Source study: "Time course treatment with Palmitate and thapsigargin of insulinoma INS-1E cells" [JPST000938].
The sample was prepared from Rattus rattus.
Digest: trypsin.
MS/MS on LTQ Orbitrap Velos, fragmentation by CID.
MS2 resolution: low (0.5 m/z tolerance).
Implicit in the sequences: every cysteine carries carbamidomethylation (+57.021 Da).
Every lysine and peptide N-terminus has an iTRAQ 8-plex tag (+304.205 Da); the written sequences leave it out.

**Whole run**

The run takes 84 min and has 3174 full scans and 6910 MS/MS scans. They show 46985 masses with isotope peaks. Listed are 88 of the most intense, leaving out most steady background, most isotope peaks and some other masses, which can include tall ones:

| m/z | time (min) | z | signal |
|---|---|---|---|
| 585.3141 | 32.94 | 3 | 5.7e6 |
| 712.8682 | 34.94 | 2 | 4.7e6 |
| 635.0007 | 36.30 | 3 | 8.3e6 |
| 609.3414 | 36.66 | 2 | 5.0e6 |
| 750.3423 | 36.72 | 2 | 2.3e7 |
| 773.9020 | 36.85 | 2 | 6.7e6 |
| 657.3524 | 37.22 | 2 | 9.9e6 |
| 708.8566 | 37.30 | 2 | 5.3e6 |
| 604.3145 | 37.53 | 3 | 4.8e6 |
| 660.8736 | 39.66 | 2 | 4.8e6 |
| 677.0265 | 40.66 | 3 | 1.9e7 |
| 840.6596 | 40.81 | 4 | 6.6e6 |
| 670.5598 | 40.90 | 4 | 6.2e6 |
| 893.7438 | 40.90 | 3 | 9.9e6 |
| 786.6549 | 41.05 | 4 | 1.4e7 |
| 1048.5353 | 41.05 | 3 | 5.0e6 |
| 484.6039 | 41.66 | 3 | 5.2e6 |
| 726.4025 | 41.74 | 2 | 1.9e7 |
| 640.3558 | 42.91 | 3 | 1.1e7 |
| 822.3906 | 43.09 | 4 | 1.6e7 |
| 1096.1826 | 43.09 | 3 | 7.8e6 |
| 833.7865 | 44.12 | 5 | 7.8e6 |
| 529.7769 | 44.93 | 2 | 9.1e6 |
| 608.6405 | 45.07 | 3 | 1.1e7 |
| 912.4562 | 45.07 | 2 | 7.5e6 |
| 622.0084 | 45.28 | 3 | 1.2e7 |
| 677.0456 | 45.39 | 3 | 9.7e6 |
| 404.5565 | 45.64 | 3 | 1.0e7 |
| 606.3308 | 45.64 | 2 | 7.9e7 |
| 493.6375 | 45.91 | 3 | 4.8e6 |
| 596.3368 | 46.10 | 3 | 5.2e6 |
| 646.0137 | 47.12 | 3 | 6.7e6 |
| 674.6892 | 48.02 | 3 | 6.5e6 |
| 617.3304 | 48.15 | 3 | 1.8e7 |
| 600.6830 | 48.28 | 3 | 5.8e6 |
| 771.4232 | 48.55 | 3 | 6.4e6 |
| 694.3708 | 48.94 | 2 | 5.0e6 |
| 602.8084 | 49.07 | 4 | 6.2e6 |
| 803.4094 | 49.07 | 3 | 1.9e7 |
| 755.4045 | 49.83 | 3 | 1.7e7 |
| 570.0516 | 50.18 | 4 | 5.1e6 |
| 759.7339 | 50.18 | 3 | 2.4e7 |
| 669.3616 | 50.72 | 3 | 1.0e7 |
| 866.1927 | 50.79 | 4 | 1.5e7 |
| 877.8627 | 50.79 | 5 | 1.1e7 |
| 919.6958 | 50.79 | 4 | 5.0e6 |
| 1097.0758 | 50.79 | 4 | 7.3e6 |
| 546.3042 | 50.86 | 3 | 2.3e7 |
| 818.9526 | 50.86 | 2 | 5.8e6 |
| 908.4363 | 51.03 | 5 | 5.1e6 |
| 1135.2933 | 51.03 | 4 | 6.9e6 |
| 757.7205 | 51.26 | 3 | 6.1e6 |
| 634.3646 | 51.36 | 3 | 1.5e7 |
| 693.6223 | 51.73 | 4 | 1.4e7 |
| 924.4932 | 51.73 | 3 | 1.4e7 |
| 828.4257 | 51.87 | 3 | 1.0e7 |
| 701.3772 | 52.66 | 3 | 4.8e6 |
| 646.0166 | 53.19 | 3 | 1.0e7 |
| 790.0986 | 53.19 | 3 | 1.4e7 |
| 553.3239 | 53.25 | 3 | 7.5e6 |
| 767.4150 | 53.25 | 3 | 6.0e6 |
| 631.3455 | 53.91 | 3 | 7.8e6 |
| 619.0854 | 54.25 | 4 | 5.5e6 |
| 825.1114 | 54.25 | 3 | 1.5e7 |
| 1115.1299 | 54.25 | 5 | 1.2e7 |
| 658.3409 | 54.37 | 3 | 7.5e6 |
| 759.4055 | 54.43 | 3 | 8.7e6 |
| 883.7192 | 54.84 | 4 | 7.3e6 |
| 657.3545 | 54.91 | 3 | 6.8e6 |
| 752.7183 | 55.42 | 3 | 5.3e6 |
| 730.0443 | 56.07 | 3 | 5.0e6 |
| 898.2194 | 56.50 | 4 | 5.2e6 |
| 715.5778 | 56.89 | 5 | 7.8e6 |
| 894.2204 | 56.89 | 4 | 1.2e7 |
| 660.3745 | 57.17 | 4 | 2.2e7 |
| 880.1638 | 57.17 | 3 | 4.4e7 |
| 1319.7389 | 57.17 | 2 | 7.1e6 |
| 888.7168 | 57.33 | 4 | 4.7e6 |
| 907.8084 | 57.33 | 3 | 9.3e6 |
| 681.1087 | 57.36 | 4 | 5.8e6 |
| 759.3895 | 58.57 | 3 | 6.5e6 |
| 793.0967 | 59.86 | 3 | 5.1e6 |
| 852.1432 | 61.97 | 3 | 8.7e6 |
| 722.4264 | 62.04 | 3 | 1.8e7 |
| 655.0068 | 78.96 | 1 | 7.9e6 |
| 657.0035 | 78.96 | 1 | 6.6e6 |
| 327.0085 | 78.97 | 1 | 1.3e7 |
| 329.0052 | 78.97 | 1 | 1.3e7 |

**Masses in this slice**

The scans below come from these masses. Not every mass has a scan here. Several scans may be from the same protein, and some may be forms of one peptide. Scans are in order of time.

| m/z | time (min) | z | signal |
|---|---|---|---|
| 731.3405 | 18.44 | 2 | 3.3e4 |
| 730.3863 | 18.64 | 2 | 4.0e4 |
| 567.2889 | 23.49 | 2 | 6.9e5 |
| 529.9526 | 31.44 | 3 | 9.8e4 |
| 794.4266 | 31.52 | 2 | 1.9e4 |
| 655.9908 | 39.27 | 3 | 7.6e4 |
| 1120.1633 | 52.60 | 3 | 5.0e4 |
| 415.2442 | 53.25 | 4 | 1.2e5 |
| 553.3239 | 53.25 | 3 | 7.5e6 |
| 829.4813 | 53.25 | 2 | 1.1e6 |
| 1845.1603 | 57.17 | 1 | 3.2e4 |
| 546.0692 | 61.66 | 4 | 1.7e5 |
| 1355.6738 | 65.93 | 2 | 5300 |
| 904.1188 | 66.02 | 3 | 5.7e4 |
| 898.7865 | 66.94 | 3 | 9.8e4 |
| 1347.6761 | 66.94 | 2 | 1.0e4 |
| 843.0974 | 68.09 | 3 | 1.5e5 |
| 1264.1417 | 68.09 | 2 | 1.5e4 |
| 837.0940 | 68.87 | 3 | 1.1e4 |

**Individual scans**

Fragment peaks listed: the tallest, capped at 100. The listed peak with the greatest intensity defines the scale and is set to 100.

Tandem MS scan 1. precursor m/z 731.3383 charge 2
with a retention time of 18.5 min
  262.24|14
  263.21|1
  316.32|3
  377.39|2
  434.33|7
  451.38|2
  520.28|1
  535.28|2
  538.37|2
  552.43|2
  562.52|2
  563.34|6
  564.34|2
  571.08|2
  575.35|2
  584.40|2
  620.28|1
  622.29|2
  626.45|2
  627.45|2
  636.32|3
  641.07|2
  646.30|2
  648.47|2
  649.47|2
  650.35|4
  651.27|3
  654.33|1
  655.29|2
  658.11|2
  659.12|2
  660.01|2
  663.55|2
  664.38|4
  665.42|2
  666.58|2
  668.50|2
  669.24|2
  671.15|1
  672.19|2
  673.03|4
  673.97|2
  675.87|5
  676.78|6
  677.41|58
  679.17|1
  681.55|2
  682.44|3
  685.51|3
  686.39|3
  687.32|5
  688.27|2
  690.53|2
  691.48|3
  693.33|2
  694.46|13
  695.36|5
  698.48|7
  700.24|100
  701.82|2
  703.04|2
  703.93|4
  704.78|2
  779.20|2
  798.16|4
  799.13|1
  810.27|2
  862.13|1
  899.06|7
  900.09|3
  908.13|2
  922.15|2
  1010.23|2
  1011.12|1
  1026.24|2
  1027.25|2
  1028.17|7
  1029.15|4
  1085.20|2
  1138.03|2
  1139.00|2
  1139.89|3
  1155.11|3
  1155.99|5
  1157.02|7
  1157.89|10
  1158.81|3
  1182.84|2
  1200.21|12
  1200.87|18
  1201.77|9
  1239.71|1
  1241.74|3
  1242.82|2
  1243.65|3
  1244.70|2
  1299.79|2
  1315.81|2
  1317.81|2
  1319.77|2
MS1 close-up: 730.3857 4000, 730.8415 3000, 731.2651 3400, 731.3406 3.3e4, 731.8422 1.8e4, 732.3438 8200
Proposed peptides:
1. EETSGNYDSR	high, 90%
Source protein: Protein diaphanous homolog 1 (Diaph1, F1M775, Rattus norvegicus)
Fragment annotation: 262.24 = y2; 434.33 = b1; 563.34 = b2; 564.34 = b2 iso1; 646.30 = b3-H2O; 664.38 = b3; 665.42 = b3 iso1; 694.46 = y6-NH3; 695.36 = y6-NH3 iso1; 1200.87 = b8; 1201.77 = b8 iso1

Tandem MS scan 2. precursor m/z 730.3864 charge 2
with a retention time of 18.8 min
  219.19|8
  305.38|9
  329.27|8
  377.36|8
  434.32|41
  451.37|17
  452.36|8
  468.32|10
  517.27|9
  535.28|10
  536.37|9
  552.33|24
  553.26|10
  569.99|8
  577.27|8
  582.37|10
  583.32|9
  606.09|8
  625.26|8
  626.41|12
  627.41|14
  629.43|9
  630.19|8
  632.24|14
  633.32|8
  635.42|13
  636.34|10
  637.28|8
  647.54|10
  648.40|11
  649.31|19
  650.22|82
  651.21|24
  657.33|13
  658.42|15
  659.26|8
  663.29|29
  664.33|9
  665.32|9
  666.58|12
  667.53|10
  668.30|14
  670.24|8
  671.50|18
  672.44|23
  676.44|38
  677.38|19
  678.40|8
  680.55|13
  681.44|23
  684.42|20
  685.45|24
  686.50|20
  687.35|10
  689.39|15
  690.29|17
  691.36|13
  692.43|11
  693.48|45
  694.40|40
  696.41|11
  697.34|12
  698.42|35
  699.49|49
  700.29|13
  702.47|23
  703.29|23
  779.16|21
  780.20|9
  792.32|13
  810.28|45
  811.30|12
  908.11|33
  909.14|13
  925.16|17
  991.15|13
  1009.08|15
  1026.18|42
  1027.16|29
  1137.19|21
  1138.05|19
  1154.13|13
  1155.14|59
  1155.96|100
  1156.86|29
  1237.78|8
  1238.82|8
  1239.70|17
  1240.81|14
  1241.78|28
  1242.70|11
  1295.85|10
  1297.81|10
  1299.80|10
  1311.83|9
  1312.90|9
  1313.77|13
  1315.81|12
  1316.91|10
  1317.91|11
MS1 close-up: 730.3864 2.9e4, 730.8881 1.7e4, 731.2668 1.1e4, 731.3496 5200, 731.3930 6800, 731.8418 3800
Proposed peptides:
1. ETDEETK	very high, 99%
Source protein: Polymerase (RNA) III (DNA directed) polypeptide D (Polr3d, F7EKD9, Rattus norvegicus)
Fragment annotation: 434.32 = b1; 451.37 = y1; 517.27 = b2-H2O; 535.28 = b2; 552.33 = y2; 553.26 = y2 iso1; 632.24 = b3-H2O; 650.22 = b3; 651.21 = b3 iso1; 663.29 = y3-H2O; 664.33 = y3-H2O iso1; 681.44 = y3; 779.16 = b4; 780.20 = b4 iso1; 792.32 = y4-H2O; 810.28 = y4; 811.30 = y4 iso1; 908.11 = b5; 909.14 = b5 iso1; 925.16 = y5; 1026.18 = y6; 1027.16 = y6 iso1

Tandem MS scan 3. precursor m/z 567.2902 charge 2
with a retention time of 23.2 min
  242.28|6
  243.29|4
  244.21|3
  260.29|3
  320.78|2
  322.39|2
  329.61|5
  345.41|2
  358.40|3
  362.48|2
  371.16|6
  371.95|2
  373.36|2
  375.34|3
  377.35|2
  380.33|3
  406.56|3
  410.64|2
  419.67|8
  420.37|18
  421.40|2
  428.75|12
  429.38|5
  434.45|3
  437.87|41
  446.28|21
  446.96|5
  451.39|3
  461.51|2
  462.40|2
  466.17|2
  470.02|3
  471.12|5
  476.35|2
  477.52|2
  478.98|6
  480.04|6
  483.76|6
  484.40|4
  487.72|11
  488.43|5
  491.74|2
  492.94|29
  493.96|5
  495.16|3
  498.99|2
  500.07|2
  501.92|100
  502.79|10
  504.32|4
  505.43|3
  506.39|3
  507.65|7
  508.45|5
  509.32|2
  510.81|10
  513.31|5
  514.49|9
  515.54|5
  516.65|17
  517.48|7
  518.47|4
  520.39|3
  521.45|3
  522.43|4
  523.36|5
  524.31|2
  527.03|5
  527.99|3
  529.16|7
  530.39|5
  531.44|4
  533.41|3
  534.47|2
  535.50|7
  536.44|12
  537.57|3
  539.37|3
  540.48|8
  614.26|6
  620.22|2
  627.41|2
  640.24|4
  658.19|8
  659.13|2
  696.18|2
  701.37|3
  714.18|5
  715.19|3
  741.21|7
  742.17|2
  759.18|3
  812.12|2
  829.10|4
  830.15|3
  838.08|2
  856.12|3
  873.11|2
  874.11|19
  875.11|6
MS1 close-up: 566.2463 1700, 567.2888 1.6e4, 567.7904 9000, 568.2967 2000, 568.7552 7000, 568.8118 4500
Proposed peptides:
1. DHTTDQL	moderate, 80%
Source protein: C-terminal-binding protein 1 (Ctbp1, Q9Z2F5, Rattus norvegicus), if the peptide is right
Fragment annotation: 420.37 = b1; 421.40 = b1 iso1; 428.75 = b5-H2O(2+); 437.87 = b5(2+); 501.92 = b6(2+); 529.16 = a2; 640.24 = b3-H2O; 658.19 = b3; 659.13 = b3 iso1; 696.18 = y6-H2O; 714.18 = y6; 715.19 = y6 iso1; 759.18 = b4; 874.11 = b5; 875.11 = b5 iso1

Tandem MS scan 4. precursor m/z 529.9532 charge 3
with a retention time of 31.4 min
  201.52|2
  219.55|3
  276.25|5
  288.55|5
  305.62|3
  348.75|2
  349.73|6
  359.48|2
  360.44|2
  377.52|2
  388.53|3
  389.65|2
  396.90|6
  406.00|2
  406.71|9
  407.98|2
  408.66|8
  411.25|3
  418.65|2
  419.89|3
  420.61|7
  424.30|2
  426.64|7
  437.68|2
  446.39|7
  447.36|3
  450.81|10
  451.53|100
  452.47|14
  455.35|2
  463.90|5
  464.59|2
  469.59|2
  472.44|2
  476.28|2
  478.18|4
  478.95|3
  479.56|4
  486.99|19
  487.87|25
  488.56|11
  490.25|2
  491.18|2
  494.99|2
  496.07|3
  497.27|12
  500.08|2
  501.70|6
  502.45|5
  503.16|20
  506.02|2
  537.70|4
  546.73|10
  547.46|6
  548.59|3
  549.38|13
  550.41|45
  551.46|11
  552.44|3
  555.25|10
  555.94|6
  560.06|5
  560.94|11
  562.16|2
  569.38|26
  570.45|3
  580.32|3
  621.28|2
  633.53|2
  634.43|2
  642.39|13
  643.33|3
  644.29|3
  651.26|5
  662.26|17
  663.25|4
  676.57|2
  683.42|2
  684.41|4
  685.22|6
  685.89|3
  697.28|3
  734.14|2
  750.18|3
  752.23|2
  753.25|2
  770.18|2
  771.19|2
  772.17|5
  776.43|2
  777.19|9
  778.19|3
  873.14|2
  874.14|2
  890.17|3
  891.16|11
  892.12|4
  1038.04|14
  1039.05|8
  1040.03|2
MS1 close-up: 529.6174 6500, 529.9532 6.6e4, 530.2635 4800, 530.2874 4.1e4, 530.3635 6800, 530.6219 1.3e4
Proposed peptides:
1. DEIDNM[Oxidation]VK	high, 85%
Source protein: Poly [ADP-ribose] polymerase (Parp14, F1LZ05, Rattus norvegicus)
Fragment annotation: 406.71 = y4(2+); 451.53 = y1; 452.47 = y1 iso1; 463.90 = y5(2+); 549.38 = b2; 550.41 = y2; 551.46 = y2 iso1; 569.38 = b7(2+); 644.29 = b3-H2O; 662.26 = b3; 663.25 = b3 iso1; 697.28 = y3; 777.19 = b4; 778.19 = b4 iso1; 891.16 = b5; 892.12 = b5 iso1

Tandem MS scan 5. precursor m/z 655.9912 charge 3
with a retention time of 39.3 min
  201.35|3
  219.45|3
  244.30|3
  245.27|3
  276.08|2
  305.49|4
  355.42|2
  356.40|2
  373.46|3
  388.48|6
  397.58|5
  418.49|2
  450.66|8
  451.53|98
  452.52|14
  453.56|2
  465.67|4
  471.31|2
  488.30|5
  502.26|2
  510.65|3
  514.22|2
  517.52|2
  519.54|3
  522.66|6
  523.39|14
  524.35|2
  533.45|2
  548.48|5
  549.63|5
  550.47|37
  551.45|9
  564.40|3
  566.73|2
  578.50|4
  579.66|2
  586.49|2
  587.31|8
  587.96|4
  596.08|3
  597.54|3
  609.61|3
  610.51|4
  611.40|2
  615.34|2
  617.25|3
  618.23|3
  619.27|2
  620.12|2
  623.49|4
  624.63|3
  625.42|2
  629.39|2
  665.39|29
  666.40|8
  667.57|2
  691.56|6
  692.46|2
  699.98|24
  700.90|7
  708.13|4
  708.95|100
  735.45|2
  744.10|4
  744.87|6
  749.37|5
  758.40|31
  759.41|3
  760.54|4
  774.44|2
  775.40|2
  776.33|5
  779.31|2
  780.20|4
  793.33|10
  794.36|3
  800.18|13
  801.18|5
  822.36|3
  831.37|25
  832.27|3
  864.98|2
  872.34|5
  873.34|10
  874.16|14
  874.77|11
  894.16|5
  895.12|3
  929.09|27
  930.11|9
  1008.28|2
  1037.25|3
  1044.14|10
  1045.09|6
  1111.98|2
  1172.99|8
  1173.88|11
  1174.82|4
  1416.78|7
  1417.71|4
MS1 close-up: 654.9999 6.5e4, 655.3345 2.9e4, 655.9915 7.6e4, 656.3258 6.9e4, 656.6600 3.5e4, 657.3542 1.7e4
Proposed peptides:
1. W[Dioxidation]NYEDEQDVK	high, 90%
Source protein: Glucosidase, alpha; neutral C (Ganc, D4A7G5, Rattus norvegicus)
Fragment annotation: 451.53 = y1; 452.52 = y1 iso1; 519.54 = y6(2+); 523.39 = b1; 524.35 = b1 iso1; 550.47 = y2; 551.45 = y2 iso1; 587.31 = b6(2+); 665.39 = y3 or y8(2+); 699.98 = b8-H2O(2+); 708.95 = b8(2+); 758.40 = b9(2+); 793.33 = y4; 794.36 = y4 iso1; 800.18 = b3; 801.18 = b3 iso1

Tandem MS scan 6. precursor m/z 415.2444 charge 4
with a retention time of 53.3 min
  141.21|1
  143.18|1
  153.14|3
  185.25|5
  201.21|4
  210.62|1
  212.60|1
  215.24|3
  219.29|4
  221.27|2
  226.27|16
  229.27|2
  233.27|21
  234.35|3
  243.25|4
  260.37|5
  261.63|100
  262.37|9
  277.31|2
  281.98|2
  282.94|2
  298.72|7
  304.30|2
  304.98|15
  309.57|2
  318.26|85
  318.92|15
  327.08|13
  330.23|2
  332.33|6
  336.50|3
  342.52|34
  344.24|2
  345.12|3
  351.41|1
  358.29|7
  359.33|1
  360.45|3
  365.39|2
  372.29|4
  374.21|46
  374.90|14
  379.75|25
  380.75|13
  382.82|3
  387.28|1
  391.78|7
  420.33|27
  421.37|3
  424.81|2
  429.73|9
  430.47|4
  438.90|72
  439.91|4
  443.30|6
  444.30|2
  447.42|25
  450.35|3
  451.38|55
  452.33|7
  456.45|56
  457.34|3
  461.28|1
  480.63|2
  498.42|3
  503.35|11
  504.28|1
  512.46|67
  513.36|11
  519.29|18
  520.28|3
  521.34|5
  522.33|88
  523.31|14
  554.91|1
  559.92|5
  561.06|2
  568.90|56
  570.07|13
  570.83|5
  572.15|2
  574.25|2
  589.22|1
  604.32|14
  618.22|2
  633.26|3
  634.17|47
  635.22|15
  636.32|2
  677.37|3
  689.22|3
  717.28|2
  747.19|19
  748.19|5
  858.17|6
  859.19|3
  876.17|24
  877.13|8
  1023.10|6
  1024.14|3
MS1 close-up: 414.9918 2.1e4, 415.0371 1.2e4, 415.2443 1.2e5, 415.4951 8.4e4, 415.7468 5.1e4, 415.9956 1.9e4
Proposed peptides:
1. DVDLEFLAK	very high, 99%
Source protein: Transitional endoplasmic reticulum ATPase (Vcp, P46462, Rattus norvegicus)
Fragment annotation: 226.27 = y1(2+); 261.63 = y2(2+); 318.26 = y3(2+); 374.21 = b4(2+); 391.78 = y4(2+); 420.33 = b1; 421.37 = b1 iso1; 429.73 = b5-H2O(2+); 438.90 = b5(2+); 447.42 = y5-H2O(2+); 451.38 = y1; 452.33 = y1 iso1; 456.45 = y5(2+); 503.35 = b6-H2O(2+); 512.46 = b6(2+); 519.29 = b2; 520.28 = b2 iso1; 522.33 = y2; 523.31 = y2 iso1; 568.90 = b7(2+); 604.32 = b8(2+); 634.17 = b3; 747.19 = b4; 748.19 = b4 iso1; 876.17 = b5; 877.13 = b5 iso1

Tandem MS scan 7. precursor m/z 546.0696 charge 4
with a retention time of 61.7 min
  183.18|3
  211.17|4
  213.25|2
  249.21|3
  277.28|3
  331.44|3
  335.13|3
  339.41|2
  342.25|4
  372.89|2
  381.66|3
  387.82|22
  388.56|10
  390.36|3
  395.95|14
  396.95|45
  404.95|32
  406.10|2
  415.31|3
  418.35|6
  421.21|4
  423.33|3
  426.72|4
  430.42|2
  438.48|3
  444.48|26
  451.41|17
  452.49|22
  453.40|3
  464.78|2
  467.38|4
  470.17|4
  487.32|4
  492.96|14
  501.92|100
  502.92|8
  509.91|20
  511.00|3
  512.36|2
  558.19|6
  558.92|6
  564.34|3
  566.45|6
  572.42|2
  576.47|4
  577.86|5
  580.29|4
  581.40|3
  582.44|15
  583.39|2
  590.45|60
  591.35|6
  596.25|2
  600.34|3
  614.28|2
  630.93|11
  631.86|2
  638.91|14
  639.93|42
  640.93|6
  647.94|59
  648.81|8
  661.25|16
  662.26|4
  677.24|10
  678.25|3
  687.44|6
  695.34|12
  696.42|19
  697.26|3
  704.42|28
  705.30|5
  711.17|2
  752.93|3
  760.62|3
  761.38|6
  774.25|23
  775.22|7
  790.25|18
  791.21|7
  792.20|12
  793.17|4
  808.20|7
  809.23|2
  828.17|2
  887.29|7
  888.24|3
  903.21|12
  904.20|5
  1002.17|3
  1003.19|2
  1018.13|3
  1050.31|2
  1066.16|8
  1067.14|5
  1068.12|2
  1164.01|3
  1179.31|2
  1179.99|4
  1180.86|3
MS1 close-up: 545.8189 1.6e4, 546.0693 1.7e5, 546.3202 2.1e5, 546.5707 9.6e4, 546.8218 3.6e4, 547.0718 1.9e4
Proposed peptides:
1. LDQLIYIPLP[Oxidation]DEK	very low, 30%
2. LDQLIYIP[Oxidation]LPDEK	very low, 20%
Source protein: Transitional endoplasmic reticulum ATPase (Vcp, P46462, Rattus norvegicus), if the peptide is right
Fragment annotation for the leading candidate: 387.82 = b4(2+); 404.95 = y4(2+); 418.35 = b1; 444.48 = b5(2+); 451.41 = y1; 509.91 = y6(2+); 566.45 = y7(2+); 580.29 = y2; 582.44 = b7(2+); 630.93 = b8(2+); 638.91 = y8-H2O(2+); 647.94 = y8(2+); 661.25 = b3; 662.26 = b3 iso1; 677.24 = y3-H2O; 695.34 = y3; 704.42 = y9(2+); 774.25 = b4; 775.22 = b4 iso1; 790.25 = y4-H2O; 791.21 = y4-H2O iso1

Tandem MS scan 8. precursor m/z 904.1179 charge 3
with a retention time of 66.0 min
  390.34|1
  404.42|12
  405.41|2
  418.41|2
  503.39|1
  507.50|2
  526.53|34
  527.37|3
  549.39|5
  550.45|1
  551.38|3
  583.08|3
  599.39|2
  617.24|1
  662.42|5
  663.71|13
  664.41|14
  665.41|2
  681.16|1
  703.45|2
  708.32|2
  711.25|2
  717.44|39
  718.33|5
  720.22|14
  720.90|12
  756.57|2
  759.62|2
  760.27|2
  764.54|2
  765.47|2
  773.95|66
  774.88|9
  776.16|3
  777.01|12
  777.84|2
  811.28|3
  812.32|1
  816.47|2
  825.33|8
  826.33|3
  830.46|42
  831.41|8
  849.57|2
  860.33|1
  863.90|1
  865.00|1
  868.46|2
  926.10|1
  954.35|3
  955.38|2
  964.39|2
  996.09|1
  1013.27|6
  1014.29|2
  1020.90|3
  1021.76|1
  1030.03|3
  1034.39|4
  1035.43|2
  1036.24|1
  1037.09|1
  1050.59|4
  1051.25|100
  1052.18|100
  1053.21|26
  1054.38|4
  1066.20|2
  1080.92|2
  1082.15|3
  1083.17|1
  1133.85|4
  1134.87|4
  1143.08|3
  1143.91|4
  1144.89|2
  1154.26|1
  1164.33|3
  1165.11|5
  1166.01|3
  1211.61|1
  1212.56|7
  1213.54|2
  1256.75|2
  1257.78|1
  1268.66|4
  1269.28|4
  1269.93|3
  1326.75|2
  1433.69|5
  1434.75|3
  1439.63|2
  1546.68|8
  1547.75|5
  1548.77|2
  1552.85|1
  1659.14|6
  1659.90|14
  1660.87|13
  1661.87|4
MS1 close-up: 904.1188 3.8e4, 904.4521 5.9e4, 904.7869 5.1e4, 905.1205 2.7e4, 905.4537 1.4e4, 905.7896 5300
Proposed peptides:
1. VFIM[Dioxidation]DSCDELIPEYLNFIR	high, 85%
Source protein: Heat shock protein HSP 90-beta (Hsp90ab1, P34058, Rattus norvegicus)
Fragment annotation: 404.42 = b1; 405.41 = b1 iso1; 526.53 = y8(2+); 549.39 = y4; 550.45 = y4 iso1; 551.38 = b2; 583.08 = y9(2+); 662.42 = y5; 664.41 = b3; 665.41 = b3 iso1; 717.44 = b9(2+); 773.95 = b10(2+); 825.33 = y6; 826.33 = y6 iso1; 830.46 = b11(2+); 954.35 = y7; 955.38 = y7 iso1; 1051.25 = y8; 1268.66 = b18(2+); 1433.69 = b9; 1434.75 = b9 iso1; 1546.68 = b10; 1547.75 = b10 iso1; 1659.90 = b11; 1660.87 = b11 iso1

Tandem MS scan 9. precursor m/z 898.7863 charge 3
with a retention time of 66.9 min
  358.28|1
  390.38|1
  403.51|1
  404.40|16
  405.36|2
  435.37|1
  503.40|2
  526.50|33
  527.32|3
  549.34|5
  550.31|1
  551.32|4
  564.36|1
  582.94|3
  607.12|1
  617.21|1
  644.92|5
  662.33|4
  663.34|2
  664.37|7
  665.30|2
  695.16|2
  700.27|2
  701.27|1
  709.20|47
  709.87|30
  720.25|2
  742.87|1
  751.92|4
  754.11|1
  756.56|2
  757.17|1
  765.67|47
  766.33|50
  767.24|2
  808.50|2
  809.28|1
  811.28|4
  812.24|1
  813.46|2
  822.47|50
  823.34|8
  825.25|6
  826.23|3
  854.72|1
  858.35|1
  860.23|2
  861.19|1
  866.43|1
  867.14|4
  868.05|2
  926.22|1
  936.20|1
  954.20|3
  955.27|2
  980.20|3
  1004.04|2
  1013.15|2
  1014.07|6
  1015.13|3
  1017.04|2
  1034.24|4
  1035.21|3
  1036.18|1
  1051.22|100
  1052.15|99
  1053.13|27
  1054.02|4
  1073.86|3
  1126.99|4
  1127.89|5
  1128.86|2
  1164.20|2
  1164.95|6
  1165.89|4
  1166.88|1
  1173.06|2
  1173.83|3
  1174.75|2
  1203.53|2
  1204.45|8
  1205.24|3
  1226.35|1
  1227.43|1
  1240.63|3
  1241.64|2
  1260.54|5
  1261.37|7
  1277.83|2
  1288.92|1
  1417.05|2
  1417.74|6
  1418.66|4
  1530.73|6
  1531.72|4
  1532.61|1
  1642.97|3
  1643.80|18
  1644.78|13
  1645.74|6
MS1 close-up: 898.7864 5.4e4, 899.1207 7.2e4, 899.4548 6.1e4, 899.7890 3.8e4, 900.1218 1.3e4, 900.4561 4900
Against scan 8, this peptide measures about 15.99 Da lighter. The peaks in common include scan 8's b1, b2, b3, y4, y5, y8(2+) and y9(2+). Moved by the same mass, divided by the ion's charge: that scan's b9 to 1417.74, b9(2+) to 709.20, b10 to 1530.73, b10(2+) to 766.33, b11 to 1643.80.
Proposed peptides:
1. VFIM[Oxidation]DSCDELIPEYLNFIR	very high, 99%
Source protein: Heat shock protein HSP 90-beta (Hsp90ab1, P34058, Rattus norvegicus)
Fragment annotation: 404.40 = b1; 405.36 = b1 iso1; 526.50 = y8(2+); 549.34 = y4; 550.31 = y4 iso1; 551.32 = b2; 582.94 = y9(2+); 662.33 = y5; 663.34 = y5 iso1; 664.37 = b3; 665.30 = b3 iso1; 709.20 = b9(2+); 766.33 = b10(2+); 822.47 = b11(2+); 1417.74 = b9; 1418.66 = b9 iso1; 1530.73 = b10; 1531.72 = b10 iso1; 1643.80 = b11; 1644.78 = b11 iso1

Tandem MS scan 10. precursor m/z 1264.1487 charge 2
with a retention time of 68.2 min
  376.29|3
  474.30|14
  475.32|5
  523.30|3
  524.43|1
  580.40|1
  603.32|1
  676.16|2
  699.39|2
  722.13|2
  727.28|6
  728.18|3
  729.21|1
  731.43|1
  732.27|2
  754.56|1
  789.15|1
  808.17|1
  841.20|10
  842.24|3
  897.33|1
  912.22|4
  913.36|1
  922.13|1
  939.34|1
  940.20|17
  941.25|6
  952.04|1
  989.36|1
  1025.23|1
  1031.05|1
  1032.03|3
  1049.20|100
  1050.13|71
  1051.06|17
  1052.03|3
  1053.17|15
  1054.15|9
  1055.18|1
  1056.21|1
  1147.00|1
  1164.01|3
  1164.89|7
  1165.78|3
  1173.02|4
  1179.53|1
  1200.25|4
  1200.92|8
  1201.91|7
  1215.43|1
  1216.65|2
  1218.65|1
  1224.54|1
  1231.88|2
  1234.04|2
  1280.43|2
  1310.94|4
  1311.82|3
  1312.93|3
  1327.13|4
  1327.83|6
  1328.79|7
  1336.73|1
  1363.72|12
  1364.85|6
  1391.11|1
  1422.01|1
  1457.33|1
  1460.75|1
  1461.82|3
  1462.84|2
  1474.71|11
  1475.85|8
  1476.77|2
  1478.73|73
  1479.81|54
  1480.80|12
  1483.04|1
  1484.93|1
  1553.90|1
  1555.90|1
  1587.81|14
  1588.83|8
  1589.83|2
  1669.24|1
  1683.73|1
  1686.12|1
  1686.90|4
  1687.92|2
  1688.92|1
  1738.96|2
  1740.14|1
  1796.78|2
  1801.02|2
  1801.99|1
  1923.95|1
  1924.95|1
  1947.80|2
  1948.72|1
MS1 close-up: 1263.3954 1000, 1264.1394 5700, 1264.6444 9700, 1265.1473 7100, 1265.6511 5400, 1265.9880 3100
Proposed peptides:
1. AFGFNVLFYDPYLSDGIER	high, 90%
Source protein: C-terminal-binding protein 1 (Ctbp1, Q9Z2F5, Rattus norvegicus)
Fragment annotation: 376.29 = b1; 474.30 = y4; 475.32 = y4 iso1; 523.30 = b2; 524.43 = b2 iso1; 676.16 = y6; 699.39 = a4; 727.28 = b4; 728.18 = b4 iso1; 841.20 = b5; 842.24 = b5 iso1; 940.20 = b6; 941.25 = b6 iso1; 1049.20 = y9; 1050.13 = y9 iso1; 1200.92 = b8; 1201.91 = b8 iso1; 1327.83 = y11; 1363.72 = b9; 1364.85 = b9 iso1; 1461.82 = b10-NH3; 1462.84 = b10-NH3 iso1; 1474.71 = y12; 1475.85 = y12 iso1; 1478.73 = b10; 1479.81 = b10 iso1; 1587.81 = y13; 1588.83 = y13 iso1; 1686.90 = y14; 1687.92 = y14 iso1; 1801.02 = y15; 1801.99 = y15 iso1

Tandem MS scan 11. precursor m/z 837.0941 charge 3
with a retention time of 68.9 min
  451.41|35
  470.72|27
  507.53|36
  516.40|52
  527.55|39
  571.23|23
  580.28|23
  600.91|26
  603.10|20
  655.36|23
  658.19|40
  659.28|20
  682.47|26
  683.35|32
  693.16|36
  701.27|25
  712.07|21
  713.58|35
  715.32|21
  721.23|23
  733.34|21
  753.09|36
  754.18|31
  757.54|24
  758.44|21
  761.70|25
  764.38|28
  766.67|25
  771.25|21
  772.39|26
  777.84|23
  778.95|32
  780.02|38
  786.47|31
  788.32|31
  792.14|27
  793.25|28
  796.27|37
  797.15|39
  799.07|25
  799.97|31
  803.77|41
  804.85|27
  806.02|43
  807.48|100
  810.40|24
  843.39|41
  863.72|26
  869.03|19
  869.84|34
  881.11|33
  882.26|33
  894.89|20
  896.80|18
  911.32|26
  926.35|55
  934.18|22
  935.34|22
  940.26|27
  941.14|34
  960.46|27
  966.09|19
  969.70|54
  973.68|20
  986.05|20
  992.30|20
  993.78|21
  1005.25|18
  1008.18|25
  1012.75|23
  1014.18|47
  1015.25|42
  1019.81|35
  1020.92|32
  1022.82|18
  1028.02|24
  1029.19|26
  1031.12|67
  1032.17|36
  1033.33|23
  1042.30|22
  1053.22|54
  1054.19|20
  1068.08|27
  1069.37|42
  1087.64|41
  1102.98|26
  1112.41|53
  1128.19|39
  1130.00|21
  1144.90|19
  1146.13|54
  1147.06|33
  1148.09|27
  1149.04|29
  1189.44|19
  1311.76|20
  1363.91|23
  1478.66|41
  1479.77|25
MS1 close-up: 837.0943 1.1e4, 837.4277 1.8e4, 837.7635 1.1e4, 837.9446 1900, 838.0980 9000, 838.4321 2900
Proposed peptides:
1. AFGFNVLFYDPYLSDGIE[Dehydrated]R	low, 40%
2. AFGFNVLFYDPYLSD[Dehydrated]GIER	low, 40%
3. AFGFNVLFYDPYLS[Dehydrated]DGIER	very low, 5%
Source protein: C-terminal-binding protein 1 (Ctbp1, Q9Z2F5, Rattus norvegicus)
Fragment annotation for the leading candidate: 516.40 = y9(2+); 655.36 = y11(2+); 658.19 = y6; 659.28 = y6 iso1; 771.25 = y7; 788.32 = b11(2+); 869.84 = b12(2+); 926.35 = b13(2+); 934.18 = y8; 940.26 = b6; 969.70 = b14(2+); 993.78 = y17(2+); 1031.12 = y9; 1032.17 = y9 iso1; 1053.22 = b7; 1054.19 = b7 iso1; 1112.41 = b17(2+); 1146.13 = y10; 1147.06 = y10 iso1

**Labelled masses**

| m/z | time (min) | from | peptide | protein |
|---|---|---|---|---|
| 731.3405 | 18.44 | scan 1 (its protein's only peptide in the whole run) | EETSGNYDSR | Diaph1 (rests on one peptide) |
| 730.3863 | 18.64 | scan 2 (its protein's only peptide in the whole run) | ETDEETK | Polr3d (rests on one peptide) |
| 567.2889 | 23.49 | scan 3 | DHTTDQL (uncertain) | Ctbp1, if the peptide is right |
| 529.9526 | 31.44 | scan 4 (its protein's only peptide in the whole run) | DEIDNM[Oxidation]VK | Parp14 (rests on one peptide) |
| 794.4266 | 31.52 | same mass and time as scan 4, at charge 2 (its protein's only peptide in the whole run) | DEIDNM[Oxidation]VK | Parp14 (rests on one peptide) |
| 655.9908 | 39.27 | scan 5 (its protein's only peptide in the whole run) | W[Dioxidation]NYEDEQDVK | Ganc (rests on one peptide) |
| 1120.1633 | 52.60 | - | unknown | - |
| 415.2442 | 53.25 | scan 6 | DVDLEFLAK | Vcp |
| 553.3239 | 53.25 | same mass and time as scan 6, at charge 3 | DVDLEFLAK | Vcp |
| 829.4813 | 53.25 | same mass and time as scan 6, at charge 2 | DVDLEFLAK | Vcp |
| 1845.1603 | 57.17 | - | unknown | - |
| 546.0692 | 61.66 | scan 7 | LDQLIYIPLP[Oxidation]DEK (only a guess) | Vcp, if the peptide is right |
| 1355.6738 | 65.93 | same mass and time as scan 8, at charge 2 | VFIM[Dioxidation]DSCDELIPEYLNFIR | Hsp90ab1 |
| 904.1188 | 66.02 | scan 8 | VFIM[Dioxidation]DSCDELIPEYLNFIR | Hsp90ab1 |
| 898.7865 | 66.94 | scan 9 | VFIM[Oxidation]DSCDELIPEYLNFIR | Hsp90ab1 |
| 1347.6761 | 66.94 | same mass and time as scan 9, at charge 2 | VFIM[Oxidation]DSCDELIPEYLNFIR | Hsp90ab1 |
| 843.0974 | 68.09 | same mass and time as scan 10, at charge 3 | AFGFNVLFYDPYLSDGIER | Ctbp1 |
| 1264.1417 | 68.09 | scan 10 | AFGFNVLFYDPYLSDGIER | Ctbp1 |
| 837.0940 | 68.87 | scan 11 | AFGFNVLFYDPYLSDGIE[Dehydrated]R (site uncertain) | Ctbp1 |